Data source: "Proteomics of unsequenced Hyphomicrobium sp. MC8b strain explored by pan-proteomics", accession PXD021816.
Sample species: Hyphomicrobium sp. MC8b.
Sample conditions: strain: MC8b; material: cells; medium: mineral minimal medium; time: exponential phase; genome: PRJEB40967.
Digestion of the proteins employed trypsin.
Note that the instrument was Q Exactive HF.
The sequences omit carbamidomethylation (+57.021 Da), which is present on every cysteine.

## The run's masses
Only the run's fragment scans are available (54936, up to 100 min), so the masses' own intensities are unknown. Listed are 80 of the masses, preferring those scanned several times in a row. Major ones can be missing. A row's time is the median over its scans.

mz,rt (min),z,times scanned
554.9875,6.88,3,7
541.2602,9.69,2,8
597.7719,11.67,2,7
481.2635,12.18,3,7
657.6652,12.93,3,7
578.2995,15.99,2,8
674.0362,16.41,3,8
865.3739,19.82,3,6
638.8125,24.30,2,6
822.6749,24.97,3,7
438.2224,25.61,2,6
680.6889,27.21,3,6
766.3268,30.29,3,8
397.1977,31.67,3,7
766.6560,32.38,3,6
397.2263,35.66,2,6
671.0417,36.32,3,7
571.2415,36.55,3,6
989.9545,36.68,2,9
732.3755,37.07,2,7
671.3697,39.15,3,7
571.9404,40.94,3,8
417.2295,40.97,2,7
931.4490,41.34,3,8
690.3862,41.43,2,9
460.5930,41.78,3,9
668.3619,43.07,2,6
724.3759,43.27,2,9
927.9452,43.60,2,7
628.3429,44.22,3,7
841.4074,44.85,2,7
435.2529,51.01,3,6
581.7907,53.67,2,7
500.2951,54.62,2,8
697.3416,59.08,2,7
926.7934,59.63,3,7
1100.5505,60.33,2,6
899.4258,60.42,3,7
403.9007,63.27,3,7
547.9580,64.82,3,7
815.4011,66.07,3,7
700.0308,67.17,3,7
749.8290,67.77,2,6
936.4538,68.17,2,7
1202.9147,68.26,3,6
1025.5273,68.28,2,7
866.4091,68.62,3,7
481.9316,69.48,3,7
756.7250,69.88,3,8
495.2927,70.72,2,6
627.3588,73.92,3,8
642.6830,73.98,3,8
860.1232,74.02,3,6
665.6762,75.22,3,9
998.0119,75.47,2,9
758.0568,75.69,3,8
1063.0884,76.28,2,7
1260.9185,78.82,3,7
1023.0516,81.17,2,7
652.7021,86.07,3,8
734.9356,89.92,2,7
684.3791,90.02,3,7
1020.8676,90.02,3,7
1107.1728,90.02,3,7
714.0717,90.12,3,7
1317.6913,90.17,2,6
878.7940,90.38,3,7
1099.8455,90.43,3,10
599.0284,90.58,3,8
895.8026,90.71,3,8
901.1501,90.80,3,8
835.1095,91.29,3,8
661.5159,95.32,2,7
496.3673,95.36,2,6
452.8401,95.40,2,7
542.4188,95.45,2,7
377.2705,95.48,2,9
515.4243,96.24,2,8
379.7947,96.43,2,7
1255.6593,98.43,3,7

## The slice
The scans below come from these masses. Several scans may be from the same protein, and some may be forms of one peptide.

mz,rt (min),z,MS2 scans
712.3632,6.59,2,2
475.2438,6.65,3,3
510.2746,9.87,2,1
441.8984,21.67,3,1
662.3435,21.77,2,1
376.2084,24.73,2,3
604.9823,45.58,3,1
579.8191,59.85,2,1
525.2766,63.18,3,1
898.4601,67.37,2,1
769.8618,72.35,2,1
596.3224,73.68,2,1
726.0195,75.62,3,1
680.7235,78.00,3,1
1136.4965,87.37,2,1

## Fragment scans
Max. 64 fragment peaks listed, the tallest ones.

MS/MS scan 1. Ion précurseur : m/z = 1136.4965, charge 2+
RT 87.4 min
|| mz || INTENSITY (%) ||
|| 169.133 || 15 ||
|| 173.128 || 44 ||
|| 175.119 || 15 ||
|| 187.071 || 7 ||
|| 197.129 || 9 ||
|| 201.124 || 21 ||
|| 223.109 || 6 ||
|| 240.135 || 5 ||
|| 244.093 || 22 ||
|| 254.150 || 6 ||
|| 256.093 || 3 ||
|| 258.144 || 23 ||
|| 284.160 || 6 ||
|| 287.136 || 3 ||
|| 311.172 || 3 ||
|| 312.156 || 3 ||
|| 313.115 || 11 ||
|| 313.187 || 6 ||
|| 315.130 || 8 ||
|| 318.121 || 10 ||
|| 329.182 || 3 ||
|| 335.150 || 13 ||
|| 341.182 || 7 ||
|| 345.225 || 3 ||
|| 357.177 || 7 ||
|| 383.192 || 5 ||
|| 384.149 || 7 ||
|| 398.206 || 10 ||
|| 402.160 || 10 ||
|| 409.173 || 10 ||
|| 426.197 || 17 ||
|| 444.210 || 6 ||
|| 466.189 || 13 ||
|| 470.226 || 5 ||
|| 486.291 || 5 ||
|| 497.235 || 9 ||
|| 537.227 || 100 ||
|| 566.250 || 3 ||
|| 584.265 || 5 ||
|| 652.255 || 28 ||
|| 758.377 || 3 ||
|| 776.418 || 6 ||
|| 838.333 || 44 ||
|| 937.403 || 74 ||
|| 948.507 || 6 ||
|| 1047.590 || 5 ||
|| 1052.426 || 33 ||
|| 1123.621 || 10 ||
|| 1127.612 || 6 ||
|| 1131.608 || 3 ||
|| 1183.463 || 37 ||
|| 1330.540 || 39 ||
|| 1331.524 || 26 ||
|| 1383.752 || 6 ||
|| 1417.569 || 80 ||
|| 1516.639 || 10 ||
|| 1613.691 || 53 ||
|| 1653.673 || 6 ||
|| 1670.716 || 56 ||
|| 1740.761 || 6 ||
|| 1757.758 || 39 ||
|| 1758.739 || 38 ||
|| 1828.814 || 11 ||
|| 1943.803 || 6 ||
Likeliest peptide: SIGADASGPVSFMDVWDAMCR, very high, 99%
Source protein: Vitamin B12-dependent ribonucleotide reductase (SAMN04488557_2751, A0A1I7NQ34, Hyphomicrobium facile)
Explained peaks: {"internal PV-CO": 169.133, "a2": 173.128, "y1": 175.119, "internal AD": 187.071, "internal PV": 197.129, "b2": 201.124, "b3-H2O": 240.135, "internal GAD": 244.093, "internal GPV": 254.150, "b3": 258.144, "internal PVS": 284.160, "b4-H2O": 311.172, "internal GADA": 315.130, "y2-NH3": 318.121, "b4": 329.182, "y2": 335.150, "internal SGPV": 341.182, "internal IGAD": 357.177, "b5-H2O": 426.197, "b5": 444.210, "y3": 466.189, "b6-H2O": 497.235, "y4": 537.227, "b7-H2O": 584.265, "y5": 652.255, "y6": 838.333, "y7": 937.403, "y8": 1052.426, "y9": 1183.463, "y10": 1330.540, "y11": 1417.569, "y12": 1516.639, "y13": 1613.691, "y14-NH3": 1653.673, "y14": 1670.716, "y15": 1757.758, "y17": 1943.803}

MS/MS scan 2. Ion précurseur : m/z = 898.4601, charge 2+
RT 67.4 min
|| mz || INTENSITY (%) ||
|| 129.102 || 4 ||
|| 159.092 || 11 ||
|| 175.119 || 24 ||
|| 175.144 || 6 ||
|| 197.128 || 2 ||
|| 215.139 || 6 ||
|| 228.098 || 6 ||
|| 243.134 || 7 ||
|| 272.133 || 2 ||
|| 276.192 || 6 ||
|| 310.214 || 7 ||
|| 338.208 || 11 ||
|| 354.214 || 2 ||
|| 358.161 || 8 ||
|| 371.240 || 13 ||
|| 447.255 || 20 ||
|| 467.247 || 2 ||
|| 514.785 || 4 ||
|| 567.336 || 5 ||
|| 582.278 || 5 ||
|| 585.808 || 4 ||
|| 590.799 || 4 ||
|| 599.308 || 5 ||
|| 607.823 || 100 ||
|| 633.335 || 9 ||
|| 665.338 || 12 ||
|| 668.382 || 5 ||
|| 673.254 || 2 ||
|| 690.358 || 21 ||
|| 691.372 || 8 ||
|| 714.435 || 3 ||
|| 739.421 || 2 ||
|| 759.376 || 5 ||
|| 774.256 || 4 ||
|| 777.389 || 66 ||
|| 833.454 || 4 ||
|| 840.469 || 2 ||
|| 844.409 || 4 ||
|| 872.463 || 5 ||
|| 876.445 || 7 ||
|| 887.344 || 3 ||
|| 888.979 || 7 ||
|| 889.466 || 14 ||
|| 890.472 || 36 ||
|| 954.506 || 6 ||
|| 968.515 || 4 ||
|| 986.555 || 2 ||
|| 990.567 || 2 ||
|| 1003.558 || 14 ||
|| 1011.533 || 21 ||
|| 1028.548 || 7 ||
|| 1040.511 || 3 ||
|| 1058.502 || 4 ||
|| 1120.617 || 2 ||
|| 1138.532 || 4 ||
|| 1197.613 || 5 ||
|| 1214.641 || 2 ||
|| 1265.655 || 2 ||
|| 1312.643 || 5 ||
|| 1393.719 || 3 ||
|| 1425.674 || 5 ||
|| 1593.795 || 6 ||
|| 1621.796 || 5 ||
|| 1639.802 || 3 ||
Likeliest peptide: [Gln->pyro-Glu]-QLIEDWGGGTATGRPVR, high, 90%
Source protein: Formate dehydrogenase beta subunit (SAMN04488557_0829, A0A1I7MZG5, Hyphomicrobium facile)
Explained peaks: {"immonium W": 159.092, "y1": 175.119, "a2": 197.128, "internal IE-CO": 215.139, "internal IE": 243.134, "a3": 310.214, "b3": 338.208, "y3-NH3": 354.214, "internal IED": 358.161, "y3": 371.240, "b4": 467.247, "y11^2+": 514.785, "y5-NH3": 567.336, "b5": 582.278, "y12-NH3^2+": 599.308, "y12^2+": 607.823, "y13^2+": 665.338, "y6-NH3": 668.382, "y7-NH3": 739.421, "y15-H2O^2+": 777.389, "y8-NH3": 840.469, "y10-NH3": 954.506, "y11-NH3": 1011.533, "y12-NH3": 1197.613, "y12": 1214.641, "y13-NH3": 1312.643, "b14": 1425.674, "a16": 1593.795, "b16": 1621.796}

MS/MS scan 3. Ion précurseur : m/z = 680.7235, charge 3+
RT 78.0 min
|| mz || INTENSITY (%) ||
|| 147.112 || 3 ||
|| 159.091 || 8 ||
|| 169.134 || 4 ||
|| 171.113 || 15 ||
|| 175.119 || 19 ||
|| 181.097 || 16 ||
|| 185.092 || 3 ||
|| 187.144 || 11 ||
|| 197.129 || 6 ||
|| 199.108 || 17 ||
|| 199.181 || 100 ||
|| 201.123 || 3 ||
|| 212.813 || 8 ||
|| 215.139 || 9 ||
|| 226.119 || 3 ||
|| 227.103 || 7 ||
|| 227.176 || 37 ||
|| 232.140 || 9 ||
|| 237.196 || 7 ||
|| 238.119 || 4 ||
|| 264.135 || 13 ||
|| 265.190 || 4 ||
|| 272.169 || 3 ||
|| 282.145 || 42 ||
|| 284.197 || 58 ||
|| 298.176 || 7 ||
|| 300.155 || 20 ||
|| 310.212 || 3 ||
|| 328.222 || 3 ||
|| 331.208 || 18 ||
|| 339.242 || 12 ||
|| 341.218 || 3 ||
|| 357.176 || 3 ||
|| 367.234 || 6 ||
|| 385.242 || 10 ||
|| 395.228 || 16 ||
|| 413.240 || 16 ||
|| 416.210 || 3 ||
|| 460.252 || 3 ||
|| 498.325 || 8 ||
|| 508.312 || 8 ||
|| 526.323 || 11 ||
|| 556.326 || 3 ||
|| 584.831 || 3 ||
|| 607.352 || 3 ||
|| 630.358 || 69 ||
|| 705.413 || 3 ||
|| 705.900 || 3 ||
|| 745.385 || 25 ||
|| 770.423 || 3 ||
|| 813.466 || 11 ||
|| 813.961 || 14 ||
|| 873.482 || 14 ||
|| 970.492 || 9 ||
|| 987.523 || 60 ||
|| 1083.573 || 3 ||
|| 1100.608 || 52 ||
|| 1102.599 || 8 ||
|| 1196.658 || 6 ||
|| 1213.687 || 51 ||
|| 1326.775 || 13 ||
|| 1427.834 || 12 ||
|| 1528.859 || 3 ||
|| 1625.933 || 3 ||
Likeliest peptide: LLGMPTTILINKDGLEVGR, very high, 99%
Source protein: Redoxin (HYPDE_22708, N0AZZ2, Hyphomicrobium denitrificans)
Explained peaks: {"internal LG": 171.113, "y1": 175.119, "internal PT-H2O": 181.097, "internal TI-CO": 187.144, "internal TI-H2O": 197.129, "internal PT": 199.108, "a2": 199.181, "internal TI": 215.139, "b2": 227.176, "y2": 232.140, "internal PTT-H2O": 282.145, "b3": 284.197, "internal PTT": 300.155, "internal TIL-H2O": 310.212, "internal TIL": 328.222, "y3": 331.208, "internal LIN": 341.218, "internal PTTI": 413.240, "y4": 460.252, "internal PTTIL": 526.323, "y11^2+": 607.352, "y6": 630.358, "y13-H2O^2+": 705.413, "b13^2+": 705.900, "y7": 745.385, "y15^2+": 813.466, "y15^2+ isotope": 813.961, "y8": 873.482, "y9-NH3": 970.492, "y9": 987.523, "y10-NH3": 1083.573, "y10": 1100.608, "y11-NH3": 1196.658, "y11": 1213.687, "y12": 1326.775, "y13": 1427.834, "y14": 1528.859, "y15": 1625.933}

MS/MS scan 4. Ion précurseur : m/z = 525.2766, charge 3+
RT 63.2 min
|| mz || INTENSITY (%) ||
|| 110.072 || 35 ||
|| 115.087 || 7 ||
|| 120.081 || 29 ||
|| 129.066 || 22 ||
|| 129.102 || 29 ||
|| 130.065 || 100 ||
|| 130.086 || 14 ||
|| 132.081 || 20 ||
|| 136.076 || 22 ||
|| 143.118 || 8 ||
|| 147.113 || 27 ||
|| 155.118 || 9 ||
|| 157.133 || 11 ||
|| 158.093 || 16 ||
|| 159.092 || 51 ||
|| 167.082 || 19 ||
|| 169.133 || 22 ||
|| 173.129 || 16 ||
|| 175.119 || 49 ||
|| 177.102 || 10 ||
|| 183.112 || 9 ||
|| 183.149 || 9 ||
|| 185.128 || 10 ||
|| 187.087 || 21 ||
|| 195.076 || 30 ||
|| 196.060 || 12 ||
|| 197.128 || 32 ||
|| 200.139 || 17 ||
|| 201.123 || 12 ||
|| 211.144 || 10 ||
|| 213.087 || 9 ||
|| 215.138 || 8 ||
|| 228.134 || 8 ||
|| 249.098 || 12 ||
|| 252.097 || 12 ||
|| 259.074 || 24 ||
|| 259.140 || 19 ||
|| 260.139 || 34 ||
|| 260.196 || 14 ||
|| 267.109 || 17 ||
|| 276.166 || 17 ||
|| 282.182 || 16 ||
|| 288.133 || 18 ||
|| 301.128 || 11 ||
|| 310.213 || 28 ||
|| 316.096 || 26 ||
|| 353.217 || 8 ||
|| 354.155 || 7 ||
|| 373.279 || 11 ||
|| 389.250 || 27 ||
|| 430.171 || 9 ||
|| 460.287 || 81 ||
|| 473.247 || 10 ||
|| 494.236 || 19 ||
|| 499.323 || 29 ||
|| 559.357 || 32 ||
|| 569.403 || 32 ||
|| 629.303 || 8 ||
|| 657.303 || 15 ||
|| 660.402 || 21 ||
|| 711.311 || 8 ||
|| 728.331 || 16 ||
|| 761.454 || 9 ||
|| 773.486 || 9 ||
Likeliest peptide: NLEHYAWTVALTR, very high, 99%
Source protein: Vitamin B12-dependent ribonucleotide reductase (SAMN04488557_2751, A0A1I7NQ34, Hyphomicrobium facile)
Explained peaks: {"immonium H": 110.072, "immonium Y": 136.076, "y1-NH3": 158.093, "immonium W": 159.092, "y1": 175.119, "a2": 200.139, "b2": 228.134, "y2-NH3": 259.140, "y2": 276.166, "y3": 389.250, "internal EHY": 430.171, "y4": 460.287, "b4": 494.236, "y5": 559.357, "a5": 629.303, "b5": 657.303, "y6": 660.402, "b6-NH3": 711.311, "b6": 728.331}

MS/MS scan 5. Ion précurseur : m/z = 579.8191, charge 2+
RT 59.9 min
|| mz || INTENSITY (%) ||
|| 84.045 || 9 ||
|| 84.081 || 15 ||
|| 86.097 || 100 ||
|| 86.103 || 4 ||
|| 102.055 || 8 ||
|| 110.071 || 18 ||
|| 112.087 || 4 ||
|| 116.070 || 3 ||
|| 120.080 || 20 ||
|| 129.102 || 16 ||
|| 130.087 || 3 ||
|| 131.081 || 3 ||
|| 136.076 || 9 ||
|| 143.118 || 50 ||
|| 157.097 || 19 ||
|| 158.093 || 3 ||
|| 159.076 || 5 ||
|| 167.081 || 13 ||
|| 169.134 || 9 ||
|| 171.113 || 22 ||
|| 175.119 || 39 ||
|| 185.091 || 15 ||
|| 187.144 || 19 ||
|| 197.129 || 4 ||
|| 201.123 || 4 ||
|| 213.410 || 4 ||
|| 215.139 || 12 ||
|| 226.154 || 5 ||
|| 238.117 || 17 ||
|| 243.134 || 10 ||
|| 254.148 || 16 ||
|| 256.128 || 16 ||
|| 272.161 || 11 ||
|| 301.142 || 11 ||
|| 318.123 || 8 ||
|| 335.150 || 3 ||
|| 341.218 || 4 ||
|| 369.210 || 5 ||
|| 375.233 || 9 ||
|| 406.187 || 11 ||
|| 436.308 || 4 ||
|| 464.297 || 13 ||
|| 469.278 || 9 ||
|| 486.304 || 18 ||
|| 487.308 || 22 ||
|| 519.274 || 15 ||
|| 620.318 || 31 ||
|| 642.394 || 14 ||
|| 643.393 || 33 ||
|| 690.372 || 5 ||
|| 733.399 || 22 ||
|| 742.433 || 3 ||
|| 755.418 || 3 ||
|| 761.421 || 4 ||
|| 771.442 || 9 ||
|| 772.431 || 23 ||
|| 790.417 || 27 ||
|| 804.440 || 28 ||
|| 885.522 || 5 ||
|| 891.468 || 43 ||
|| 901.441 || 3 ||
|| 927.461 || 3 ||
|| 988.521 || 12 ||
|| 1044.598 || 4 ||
Likeliest peptide: GLPSALTLACR, very high, 99%
Source protein: Glycerol-3-phosphate dehydrogenase [NAD(P)+] (gpsA, A0A1I7NU16, Hyphomicrobium facile)
Explained peaks: {"immonium L/I": 86.097, "immonium R-NH3": 112.087, "internal SA-CO": 131.081, "a2": 143.118, "internal PS-CO": 157.097, "y1-NH3": 158.093, "internal SA": 159.076, "internal PS-H2O": 167.081, "b2": 171.113, "y1": 175.119, "internal PS": 185.091, "internal LT-CO": 187.144, "internal LT-H2O": 197.129, "internal LT": 215.139, "internal PSA-H2O": 238.117, "internal SAL-H2O": 254.148, "internal PSA": 256.128, "internal SAL": 272.161, "y2-NH3": 318.123, "y2": 335.150, "internal LPSA": 369.210, "y3": 406.187, "y4": 519.274, "y5": 620.318, "y6": 733.399, "y7": 804.440, "y8": 891.468, "y9": 988.521}

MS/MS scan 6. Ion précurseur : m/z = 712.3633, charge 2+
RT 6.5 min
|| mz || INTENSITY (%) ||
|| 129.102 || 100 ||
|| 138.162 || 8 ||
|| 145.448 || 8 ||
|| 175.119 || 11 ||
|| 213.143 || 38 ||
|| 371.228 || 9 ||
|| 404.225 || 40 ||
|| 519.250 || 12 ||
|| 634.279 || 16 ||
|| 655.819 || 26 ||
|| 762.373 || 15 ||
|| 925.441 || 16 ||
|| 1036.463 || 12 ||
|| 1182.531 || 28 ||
Likeliest peptide: IKEQYKDDTQR, very high, 99%
Source protein: Membrane protein insertase YidC (yidC, N0BHD8, Hyphomicrobium denitrificans)
Explained peaks: {"y1": 175.119, "b3": 371.228, "y3": 404.225, "y4": 519.250, "y5": 634.279, "y10^2+": 655.819, "y6": 762.373, "y7": 925.441, "y8-NH3": 1036.463, "y9": 1182.531}

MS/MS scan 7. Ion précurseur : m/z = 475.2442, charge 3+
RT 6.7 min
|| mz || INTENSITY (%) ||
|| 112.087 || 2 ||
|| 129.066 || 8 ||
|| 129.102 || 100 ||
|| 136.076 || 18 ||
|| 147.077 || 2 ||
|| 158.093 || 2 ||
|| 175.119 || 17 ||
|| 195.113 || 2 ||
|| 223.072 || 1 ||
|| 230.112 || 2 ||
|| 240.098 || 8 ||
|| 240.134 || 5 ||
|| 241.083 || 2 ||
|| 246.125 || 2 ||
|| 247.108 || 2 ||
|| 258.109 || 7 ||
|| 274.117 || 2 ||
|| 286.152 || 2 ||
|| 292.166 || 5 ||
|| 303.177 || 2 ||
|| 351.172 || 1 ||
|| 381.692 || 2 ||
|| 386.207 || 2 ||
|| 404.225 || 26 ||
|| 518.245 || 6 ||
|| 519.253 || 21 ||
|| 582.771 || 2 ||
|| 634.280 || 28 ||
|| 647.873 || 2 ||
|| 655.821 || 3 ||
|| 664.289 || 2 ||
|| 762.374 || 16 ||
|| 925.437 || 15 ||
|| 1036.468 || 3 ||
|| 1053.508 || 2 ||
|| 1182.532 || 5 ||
The same neutral mass as scan 6, in a different charge state and at about the same time. The peaks in common include scan 6's y1, y3, y4, y5, y6, y7, y9 and y10^2+.
Likeliest peptide: IKEQYKDDTQR, very high, 99%
Source protein: Membrane protein insertase YidC (yidC, N0BHD8, Hyphomicrobium denitrificans)
Explained peaks: {"immonium R-NH3": 112.087, "immonium Y": 136.076, "y1-NH3": 158.093, "y1": 175.119, "internal TQ": 230.112, "internal EQ-H2O": 240.098, "internal EQ": 258.109, "y2-NH3": 286.152, "internal YK": 292.166, "y2": 303.177, "y6^2+": 381.692, "internal KEQ": 386.207, "y3": 404.225, "y8-H2O^2+": 518.245, "y4": 519.253, "y9-H2O^2+": 582.771, "y5": 634.280, "y10^2+": 655.821, "y6": 762.374, "y7": 925.437, "y8-NH3": 1036.468, "y8": 1053.508, "y9": 1182.532}

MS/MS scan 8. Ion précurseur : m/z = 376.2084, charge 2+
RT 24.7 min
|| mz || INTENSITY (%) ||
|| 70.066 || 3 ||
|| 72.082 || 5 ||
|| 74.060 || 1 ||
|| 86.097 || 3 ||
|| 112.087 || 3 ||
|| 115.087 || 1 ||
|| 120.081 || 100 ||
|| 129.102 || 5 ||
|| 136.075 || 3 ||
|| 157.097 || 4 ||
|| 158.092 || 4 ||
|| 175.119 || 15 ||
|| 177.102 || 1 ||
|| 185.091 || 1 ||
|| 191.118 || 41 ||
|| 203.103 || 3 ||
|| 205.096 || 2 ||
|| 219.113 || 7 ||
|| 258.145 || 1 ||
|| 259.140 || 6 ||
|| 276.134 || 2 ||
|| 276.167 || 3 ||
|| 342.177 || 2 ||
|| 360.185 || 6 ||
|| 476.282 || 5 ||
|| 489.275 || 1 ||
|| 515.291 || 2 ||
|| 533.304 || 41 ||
Likeliest peptide: AFGVTTR, high, 95%
Source protein: Formate dehydrogenase beta subunit (SAMN04488557_0829, A0A1I7MZG5, Hyphomicrobium facile)
Explained peaks: {"immonium V": 72.082, "immonium T": 74.060, "immonium R-NH3": 112.087, "immonium F": 120.081, "internal GV-CO": 129.102, "internal GV": 157.097, "y1-NH3": 158.092, "y1": 175.119, "internal FG-CO": 177.102, "internal TT-H2O": 185.091, "a2": 191.118, "internal TT": 203.103, "internal FG": 205.096, "b2": 219.113, "internal GVT": 258.145, "y2-NH3": 259.140, "b3": 276.134, "y2": 276.167, "y3-NH3": 360.185, "y4": 476.282, "y5-H2O": 515.291, "y5": 533.304}

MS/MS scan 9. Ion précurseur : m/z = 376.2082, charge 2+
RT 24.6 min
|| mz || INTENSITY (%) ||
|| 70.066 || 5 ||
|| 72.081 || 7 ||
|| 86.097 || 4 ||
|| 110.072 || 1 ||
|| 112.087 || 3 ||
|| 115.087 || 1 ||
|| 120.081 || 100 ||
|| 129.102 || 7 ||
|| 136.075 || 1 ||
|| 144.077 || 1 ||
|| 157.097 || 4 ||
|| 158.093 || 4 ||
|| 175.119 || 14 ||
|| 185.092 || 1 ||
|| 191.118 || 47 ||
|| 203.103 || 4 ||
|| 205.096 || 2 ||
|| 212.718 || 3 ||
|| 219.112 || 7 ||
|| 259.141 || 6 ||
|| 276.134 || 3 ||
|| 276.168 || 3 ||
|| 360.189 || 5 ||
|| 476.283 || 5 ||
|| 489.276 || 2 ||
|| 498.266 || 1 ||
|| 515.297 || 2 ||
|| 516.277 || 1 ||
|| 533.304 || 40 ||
The same precursor as scan 8 and at about the same time. Recurring here: scan 8's b2, b3, y1, y2, y4 and y5.
Likeliest peptide: AFGVTTR, high, 95%
Source protein: Formate dehydrogenase beta subunit (SAMN04488557_0829, A0A1I7MZG5, Hyphomicrobium facile)
Explained peaks: {"immonium V": 72.081, "immonium R-NH3": 112.087, "immonium F": 120.081, "internal GV-CO": 129.102, "internal GV": 157.097, "y1-NH3": 158.093, "y1": 175.119, "internal TT-H2O": 185.092, "a2": 191.118, "internal TT": 203.103, "internal FG": 205.096, "b2": 219.112, "y2-NH3": 259.141, "b3": 276.134, "y2": 276.168, "y3-NH3": 360.189, "y4": 476.283, "y5-H2O": 515.297, "y5-NH3": 516.277, "y5": 533.304}

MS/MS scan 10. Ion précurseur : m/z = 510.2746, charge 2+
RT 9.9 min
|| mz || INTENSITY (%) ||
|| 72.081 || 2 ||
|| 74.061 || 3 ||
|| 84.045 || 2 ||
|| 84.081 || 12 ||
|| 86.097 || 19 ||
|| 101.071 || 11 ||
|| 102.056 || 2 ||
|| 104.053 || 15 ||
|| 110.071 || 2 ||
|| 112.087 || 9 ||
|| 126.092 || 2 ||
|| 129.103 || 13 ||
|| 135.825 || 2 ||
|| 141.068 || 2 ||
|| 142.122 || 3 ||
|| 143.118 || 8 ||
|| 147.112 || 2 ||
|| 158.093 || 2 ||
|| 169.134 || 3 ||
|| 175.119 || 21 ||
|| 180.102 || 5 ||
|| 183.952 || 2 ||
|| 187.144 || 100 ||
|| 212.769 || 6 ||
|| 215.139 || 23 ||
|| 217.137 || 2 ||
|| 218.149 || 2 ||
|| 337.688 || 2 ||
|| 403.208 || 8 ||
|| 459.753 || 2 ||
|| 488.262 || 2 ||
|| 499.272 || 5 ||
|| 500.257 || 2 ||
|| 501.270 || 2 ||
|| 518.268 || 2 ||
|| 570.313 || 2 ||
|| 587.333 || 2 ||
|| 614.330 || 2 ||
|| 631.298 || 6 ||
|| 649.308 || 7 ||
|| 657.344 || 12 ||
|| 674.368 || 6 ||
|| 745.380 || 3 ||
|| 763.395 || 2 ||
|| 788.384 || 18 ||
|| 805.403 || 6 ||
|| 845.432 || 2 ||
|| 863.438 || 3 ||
Likeliest peptide: TIMSAGQRR, high, 85%
Source protein: Vitamin B12-dependent ribonucleotide reductase (SAMN04488557_2751, A0A1I7NQ34, Hyphomicrobium facile)
Explained peaks: {"a1": 74.061, "immonium Q-NH3": 84.045, "immonium L/I": 86.097, "immonium Q": 101.071, "immonium M": 104.053, "immonium R-NH3": 112.087, "y1-NH3": 158.093, "y1": 175.119, "a2": 187.144, "b2": 215.139, "y6^2+": 337.688, "y7^2+": 403.208, "y8^2+": 459.753, "y4-NH3": 499.272, "precursor-H2O^2+": 501.270, "y5-NH3": 570.313, "y5": 587.333, "y6-NH3": 657.344, "y6": 674.368, "y7-NH3": 788.384, "y7": 805.403, "b8": 845.432}

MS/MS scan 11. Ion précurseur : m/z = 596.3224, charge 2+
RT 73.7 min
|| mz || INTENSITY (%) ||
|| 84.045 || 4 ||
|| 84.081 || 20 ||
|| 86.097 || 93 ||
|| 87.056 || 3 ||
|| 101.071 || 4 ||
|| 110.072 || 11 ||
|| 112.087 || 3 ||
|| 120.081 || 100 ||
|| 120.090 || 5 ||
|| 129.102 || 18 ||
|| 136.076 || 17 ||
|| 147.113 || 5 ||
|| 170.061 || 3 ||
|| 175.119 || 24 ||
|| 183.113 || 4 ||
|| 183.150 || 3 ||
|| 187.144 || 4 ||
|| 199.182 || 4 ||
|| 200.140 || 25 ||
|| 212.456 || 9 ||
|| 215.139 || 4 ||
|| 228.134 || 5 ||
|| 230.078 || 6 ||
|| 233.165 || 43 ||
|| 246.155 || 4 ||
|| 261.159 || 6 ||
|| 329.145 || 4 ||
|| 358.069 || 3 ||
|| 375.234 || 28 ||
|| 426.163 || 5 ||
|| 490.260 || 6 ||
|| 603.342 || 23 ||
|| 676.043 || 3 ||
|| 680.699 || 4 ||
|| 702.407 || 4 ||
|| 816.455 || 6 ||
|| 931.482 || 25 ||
Likeliest peptide: FLDNVIDISR, very high, 99%
Source protein: Vitamin B12-dependent ribonucleotide reductase (SAMN04488557_2751, A0A1I7NQ34, Hyphomicrobium facile)
Explained peaks: {"immonium L/I": 86.097, "immonium N": 87.056, "immonium R-NH3": 112.087, "immonium F": 120.081, "y1": 175.119, "internal DN": 230.078, "a2": 233.165, "b2": 261.159, "internal DNV": 329.145, "y3": 375.234, "y4": 490.260, "y5": 603.342, "y6": 702.407, "y7": 816.455, "y8": 931.482}

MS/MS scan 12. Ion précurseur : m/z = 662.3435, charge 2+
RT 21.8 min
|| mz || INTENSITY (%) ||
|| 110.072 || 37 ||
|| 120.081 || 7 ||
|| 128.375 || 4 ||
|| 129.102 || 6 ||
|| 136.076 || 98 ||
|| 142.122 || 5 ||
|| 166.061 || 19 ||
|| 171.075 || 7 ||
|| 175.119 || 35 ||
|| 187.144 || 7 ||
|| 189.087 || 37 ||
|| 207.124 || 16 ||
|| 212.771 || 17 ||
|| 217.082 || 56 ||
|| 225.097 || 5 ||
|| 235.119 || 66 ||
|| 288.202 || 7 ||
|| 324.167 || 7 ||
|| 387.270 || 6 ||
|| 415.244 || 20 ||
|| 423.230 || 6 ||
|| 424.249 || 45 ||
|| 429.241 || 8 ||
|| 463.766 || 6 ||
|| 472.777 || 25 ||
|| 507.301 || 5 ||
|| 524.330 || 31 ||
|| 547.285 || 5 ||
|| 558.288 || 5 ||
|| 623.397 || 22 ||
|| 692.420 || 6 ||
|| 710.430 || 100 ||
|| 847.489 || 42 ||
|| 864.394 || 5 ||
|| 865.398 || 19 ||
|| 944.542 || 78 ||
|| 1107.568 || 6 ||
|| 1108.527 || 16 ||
Likeliest peptide: SEYPHSVHVLR, very high, 99%
Source protein: Formate dehydrogenase beta subunit (SAMN04488557_0829, A0A1I7MZG5, Hyphomicrobium facile)
Explained peaks: {"immonium H": 110.072, "immonium Y": 136.076, "y1": 175.119, "a2": 189.087, "internal PH-CO": 207.124, "b2": 217.082, "internal HS": 225.097, "internal PH": 235.119, "y2": 288.202, "internal HSV": 324.167, "y3": 387.270, "y7-H2O^2+": 415.244, "y7^2+": 424.249, "y8-H2O^2+": 463.766, "y8^2+": 472.777, "y4-NH3": 507.301, "y4": 524.330, "y5": 623.397, "y6-H2O": 692.420, "y6": 710.430, "y7": 847.489, "y8": 944.542}

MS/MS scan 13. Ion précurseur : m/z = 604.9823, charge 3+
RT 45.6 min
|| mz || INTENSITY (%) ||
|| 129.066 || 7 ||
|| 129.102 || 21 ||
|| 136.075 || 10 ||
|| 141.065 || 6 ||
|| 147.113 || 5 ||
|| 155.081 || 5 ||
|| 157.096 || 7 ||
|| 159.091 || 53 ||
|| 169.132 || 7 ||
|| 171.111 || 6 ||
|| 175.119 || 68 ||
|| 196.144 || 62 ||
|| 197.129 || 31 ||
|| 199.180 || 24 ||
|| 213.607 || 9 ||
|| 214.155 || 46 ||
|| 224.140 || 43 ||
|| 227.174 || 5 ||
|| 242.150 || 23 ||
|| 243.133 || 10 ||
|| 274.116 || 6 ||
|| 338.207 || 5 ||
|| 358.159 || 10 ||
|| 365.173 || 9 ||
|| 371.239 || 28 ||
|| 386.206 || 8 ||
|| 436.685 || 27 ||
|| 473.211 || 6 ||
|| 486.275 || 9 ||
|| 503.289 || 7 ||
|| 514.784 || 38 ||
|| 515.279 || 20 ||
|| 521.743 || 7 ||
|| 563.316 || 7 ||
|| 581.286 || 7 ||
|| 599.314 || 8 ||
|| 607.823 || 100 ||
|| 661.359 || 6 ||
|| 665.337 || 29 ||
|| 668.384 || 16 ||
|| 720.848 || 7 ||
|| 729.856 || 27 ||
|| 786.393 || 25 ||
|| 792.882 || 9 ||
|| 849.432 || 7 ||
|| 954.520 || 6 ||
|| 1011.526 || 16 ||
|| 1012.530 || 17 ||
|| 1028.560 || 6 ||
Against scan 2, the neutral mass is about 17.02 Da heavier. Shared peaks include scan 2's y1, y3, y11^2+, y12^2+ and y13^2+.
Likeliest peptide: QLIEDWGGGTATGRPVR, very high, 99%
Source protein: Formate dehydrogenase beta subunit (SAMN04488557_0829, A0A1I7MZG5, Hyphomicrobium facile)
Explained peaks: {"immonium W": 159.091, "internal PV-CO": 169.132, "y1": 175.119, "internal PV": 197.129, "internal LI-CO": 199.180, "a2": 214.155, "b2-H2O": 224.140, "internal LI": 227.174, "b2": 242.150, "internal IE": 243.133, "b3-NH3": 338.207, "internal IED": 358.159, "y3": 371.239, "y10^2+": 486.275, "y11^2+": 514.784, "b5-H2O": 581.286, "y12^2+": 607.823, "y13^2+": 665.337, "y6-NH3": 668.384, "y14-H2O^2+": 720.848, "y14^2+": 729.856, "y15^2+": 786.393, "y10-NH3": 954.520, "y11-NH3": 1011.526, "y11-NH3 isotope": 1012.530, "y11": 1028.560}

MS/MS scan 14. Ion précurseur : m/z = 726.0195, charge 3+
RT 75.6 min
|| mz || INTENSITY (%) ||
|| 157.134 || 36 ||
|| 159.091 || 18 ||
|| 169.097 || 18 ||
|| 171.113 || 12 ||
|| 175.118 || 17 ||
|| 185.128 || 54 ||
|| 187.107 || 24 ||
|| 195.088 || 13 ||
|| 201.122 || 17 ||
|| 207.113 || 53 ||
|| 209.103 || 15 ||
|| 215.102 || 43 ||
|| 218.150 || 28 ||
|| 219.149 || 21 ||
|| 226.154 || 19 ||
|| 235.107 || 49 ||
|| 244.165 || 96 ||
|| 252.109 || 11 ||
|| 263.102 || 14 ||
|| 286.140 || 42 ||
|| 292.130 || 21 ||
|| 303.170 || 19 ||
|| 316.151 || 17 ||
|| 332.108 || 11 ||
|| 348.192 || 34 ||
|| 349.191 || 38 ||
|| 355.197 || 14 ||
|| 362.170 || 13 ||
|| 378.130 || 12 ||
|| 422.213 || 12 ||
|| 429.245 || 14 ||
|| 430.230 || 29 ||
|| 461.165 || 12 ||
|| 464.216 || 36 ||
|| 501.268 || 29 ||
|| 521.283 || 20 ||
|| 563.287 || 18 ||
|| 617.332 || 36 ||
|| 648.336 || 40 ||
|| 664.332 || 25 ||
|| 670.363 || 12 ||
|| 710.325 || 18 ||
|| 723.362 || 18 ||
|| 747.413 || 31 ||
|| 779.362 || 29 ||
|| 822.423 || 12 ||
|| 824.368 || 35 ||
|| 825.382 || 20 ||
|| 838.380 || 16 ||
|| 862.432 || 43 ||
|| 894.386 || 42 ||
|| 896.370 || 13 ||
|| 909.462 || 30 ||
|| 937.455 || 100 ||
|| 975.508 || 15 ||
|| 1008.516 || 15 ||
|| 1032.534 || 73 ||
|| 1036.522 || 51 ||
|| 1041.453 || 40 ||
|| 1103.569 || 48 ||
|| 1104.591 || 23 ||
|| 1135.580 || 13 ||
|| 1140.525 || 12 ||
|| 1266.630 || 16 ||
Likeliest peptide: VDAMVGHGGLVVFDDTVDMAK, very high, 99%
Source protein: Formate dehydrogenase beta subunit (SAMN04488557_0829, A0A1I7MZG5, Hyphomicrobium facile)
Explained peaks: {"a2": 187.107, "y2-NH3": 201.122, "b2": 215.102, "y2": 218.150, "internal GHG": 252.109, "b3": 286.140, "internal DTV": 316.151, "internal DDT": 332.108, "y3": 349.191, "internal VFD": 362.170, "internal FDD": 378.130, "y4": 464.216, "y5": 563.287, "y6": 664.332, "b7": 710.325, "y7": 779.362, "b9": 824.368, "y8": 894.386, "a10": 909.462, "b10": 937.455, "b11": 1036.522, "y9": 1041.453, "b12": 1135.580, "y10": 1140.525}
Probably mixed in: LAYAGLDVFAGEPK/2 at m/z 725.88, with b2 185.128, y2 244.165, b3 348.192, y4 430.230, y5 501.268, y6 648.336, y8 862.432, y9 975.508, y10 1032.534, y11 1103.569, y12 1266.630

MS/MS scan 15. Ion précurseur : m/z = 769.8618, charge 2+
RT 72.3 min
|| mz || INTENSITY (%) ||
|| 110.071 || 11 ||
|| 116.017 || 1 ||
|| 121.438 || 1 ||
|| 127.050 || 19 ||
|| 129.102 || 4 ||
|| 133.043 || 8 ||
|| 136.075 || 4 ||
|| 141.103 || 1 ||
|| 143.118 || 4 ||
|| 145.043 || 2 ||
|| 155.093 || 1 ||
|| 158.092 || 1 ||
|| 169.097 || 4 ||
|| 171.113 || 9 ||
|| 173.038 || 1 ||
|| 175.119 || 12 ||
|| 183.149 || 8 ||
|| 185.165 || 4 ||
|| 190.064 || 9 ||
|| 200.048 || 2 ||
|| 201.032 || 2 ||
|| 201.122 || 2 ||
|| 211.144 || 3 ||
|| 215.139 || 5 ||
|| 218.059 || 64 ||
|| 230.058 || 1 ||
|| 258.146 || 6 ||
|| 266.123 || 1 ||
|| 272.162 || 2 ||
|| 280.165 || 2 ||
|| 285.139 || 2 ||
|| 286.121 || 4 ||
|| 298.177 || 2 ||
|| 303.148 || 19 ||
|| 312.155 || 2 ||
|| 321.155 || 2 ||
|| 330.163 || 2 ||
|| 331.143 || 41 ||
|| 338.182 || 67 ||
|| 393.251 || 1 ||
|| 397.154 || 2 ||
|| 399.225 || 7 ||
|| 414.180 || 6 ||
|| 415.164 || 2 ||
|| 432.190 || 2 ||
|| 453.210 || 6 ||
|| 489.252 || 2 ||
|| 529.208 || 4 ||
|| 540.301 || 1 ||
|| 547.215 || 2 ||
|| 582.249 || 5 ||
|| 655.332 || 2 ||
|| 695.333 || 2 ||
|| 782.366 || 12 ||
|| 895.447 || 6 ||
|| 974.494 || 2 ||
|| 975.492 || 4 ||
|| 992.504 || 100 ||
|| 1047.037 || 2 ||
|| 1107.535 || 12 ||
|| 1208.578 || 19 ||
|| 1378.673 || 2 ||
Likeliest peptide: CGITDPLSIEDYR, very high, 99%
Source protein: Formate dehydrogenase beta subunit (SAMN04488557_0829, A0A1I7MZG5, Hyphomicrobium facile)
Explained peaks: {"a1": 133.043, "immonium Y": 136.075, "internal GI-CO": 143.118, "y1-NH3": 158.092, "internal GI": 171.113, "y1": 175.119, "internal PL-CO": 183.149, "a2": 190.064, "b2-H2O": 200.048, "internal LS": 201.122, "internal PL": 211.144, "internal IT": 215.139, "b2": 218.059, "internal GIT": 272.162, "internal PLS-H2O": 280.165, "internal PLS": 298.177, "a3": 303.148, "internal ITD-H2O": 312.155, "y2-NH3": 321.155, "internal ITD": 330.163, "b3": 331.143, "y2": 338.182, "b4-H2O": 414.180, "b4": 432.190, "y3": 453.210, "b5-H2O": 529.208, "internal PLSIE": 540.301, "b5": 547.215, "y4": 582.249, "internal PLSIED": 655.332, "y5": 695.333, "y6": 782.366, "y7": 895.447, "y8-H2O": 974.494, "y8": 992.504, "y9": 1107.535, "y10": 1208.578, "y12": 1378.673}

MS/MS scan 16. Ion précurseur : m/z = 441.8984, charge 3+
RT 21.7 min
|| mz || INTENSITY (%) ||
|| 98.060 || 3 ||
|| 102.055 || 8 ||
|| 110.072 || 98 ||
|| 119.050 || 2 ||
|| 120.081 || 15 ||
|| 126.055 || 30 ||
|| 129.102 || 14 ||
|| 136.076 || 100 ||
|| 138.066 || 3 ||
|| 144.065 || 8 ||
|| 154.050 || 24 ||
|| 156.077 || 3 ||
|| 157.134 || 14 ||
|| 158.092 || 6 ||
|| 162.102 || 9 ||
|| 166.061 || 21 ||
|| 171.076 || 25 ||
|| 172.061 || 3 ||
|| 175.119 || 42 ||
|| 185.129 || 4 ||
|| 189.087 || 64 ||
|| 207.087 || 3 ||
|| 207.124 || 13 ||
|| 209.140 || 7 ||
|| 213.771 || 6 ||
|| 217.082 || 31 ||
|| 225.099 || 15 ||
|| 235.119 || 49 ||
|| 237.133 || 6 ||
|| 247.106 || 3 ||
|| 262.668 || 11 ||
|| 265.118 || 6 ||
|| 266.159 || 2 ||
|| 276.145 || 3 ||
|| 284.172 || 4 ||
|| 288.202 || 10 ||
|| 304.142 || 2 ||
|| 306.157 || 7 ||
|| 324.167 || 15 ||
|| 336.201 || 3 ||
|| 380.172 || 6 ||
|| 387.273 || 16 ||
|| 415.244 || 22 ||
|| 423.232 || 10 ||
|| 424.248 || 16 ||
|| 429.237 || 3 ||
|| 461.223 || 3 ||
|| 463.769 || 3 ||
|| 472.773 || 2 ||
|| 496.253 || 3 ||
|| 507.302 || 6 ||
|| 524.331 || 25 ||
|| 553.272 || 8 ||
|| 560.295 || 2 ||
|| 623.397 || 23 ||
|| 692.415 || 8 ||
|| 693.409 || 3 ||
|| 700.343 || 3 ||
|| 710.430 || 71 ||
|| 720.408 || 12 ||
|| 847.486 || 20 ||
Same neutral mass as scan 12, at another charge and at about the same time. Recurring here: scan 12's y2, y3, y4, y5, y6, y7, y7^2+ and y8^2+.
Likeliest peptide: SEYPHSVHVLR, very high, 99%
Source protein: Formate dehydrogenase beta subunit (SAMN04488557_0829, A0A1I7MZG5, Hyphomicrobium facile)
Explained peaks: {"immonium E": 102.055, "immonium H": 110.072, "immonium Y": 136.076, "y1-NH3": 158.092, "y1": 175.119, "a2": 189.087, "internal HS-H2O": 207.087, "internal PH-CO": 207.124, "internal VH-CO": 209.140, "b2": 217.082, "internal HS": 225.099, "internal PH": 235.119, "internal VH": 237.133, "y4^2+": 262.668, "y2": 288.202, "internal HSV-H2O": 306.157, "internal HSV": 324.167, "internal VHV": 336.201, "y3": 387.273, "y7-H2O^2+": 415.244, "internal SVHV": 423.232, "y7^2+": 424.248, "internal HSVH": 461.223, "y8-H2O^2+": 463.769, "y8^2+": 472.773, "y4-NH3": 507.302, "y4": 524.331, "y5": 623.397, "y6-H2O": 692.415, "y6-NH3": 693.409, "y6": 710.430, "y7": 847.486}

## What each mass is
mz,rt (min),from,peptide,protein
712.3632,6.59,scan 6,IKEQYKDDTQR,yidC
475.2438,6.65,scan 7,IKEQYKDDTQR,yidC
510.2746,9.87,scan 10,TIMSAGQRR,Vitamin B12-dependent ribonucleotide reductase (A0A1I7NQ34)
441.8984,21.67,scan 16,SEYPHSVHVLR,Formate dehydrogenase beta subunit (A0A1I7MZG5)
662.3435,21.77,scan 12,SEYPHSVHVLR,Formate dehydrogenase beta subunit (A0A1I7MZG5)
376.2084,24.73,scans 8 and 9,AFGVTTR,Formate dehydrogenase beta subunit (A0A1I7MZG5)
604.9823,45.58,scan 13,QLIEDWGGGTATGRPVR,Formate dehydrogenase beta subunit (A0A1I7MZG5)
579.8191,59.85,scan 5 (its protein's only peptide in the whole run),GLPSALTLACR,gpsA (rests on one peptide)
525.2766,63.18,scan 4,NLEHYAWTVALTR,Vitamin B12-dependent ribonucleotide reductase (A0A1I7NQ34)
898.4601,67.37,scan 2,[Gln->pyro-Glu]-QLIEDWGGGTATGRPVR,Formate dehydrogenase beta subunit (A0A1I7MZG5)
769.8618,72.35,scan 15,CGITDPLSIEDYR,Formate dehydrogenase beta subunit (A0A1I7MZG5)
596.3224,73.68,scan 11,FLDNVIDISR,Vitamin B12-dependent ribonucleotide reductase (A0A1I7NQ34)
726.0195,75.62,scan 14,VDAMVGHGGLVVFDDTVDMAK,Formate dehydrogenase beta subunit (A0A1I7MZG5)
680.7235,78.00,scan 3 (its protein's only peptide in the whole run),LLGMPTTILINKDGLEVGR,Redoxin (N0AZZ2) (rests on one peptide)
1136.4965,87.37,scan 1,SIGADASGPVSFMDVWDAMCR,Vitamin B12-dependent ribonucleotide reductase (A0A1I7NQ34)

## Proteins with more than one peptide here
- Scans 1, 4, 10 and 11: 4 peptides of Vitamin B12-dependent ribonucleotide reductase (SAMN04488557_2751, A0A1I7NQ34, Hyphomicrobium facile). These scans cover residues 137-166, 320-329 and 661-673 of its 804 residues.
- Scans 2, 8, 9, 12, 13, 14, 15 and 16: 5 peptides of Formate dehydrogenase beta subunit (SAMN04488557_0829, A0A1I7MZG5, Hyphomicrobium facile). These scans cover residues 109-121, 223-233, 354-377 and 406-426 of its 521 residues.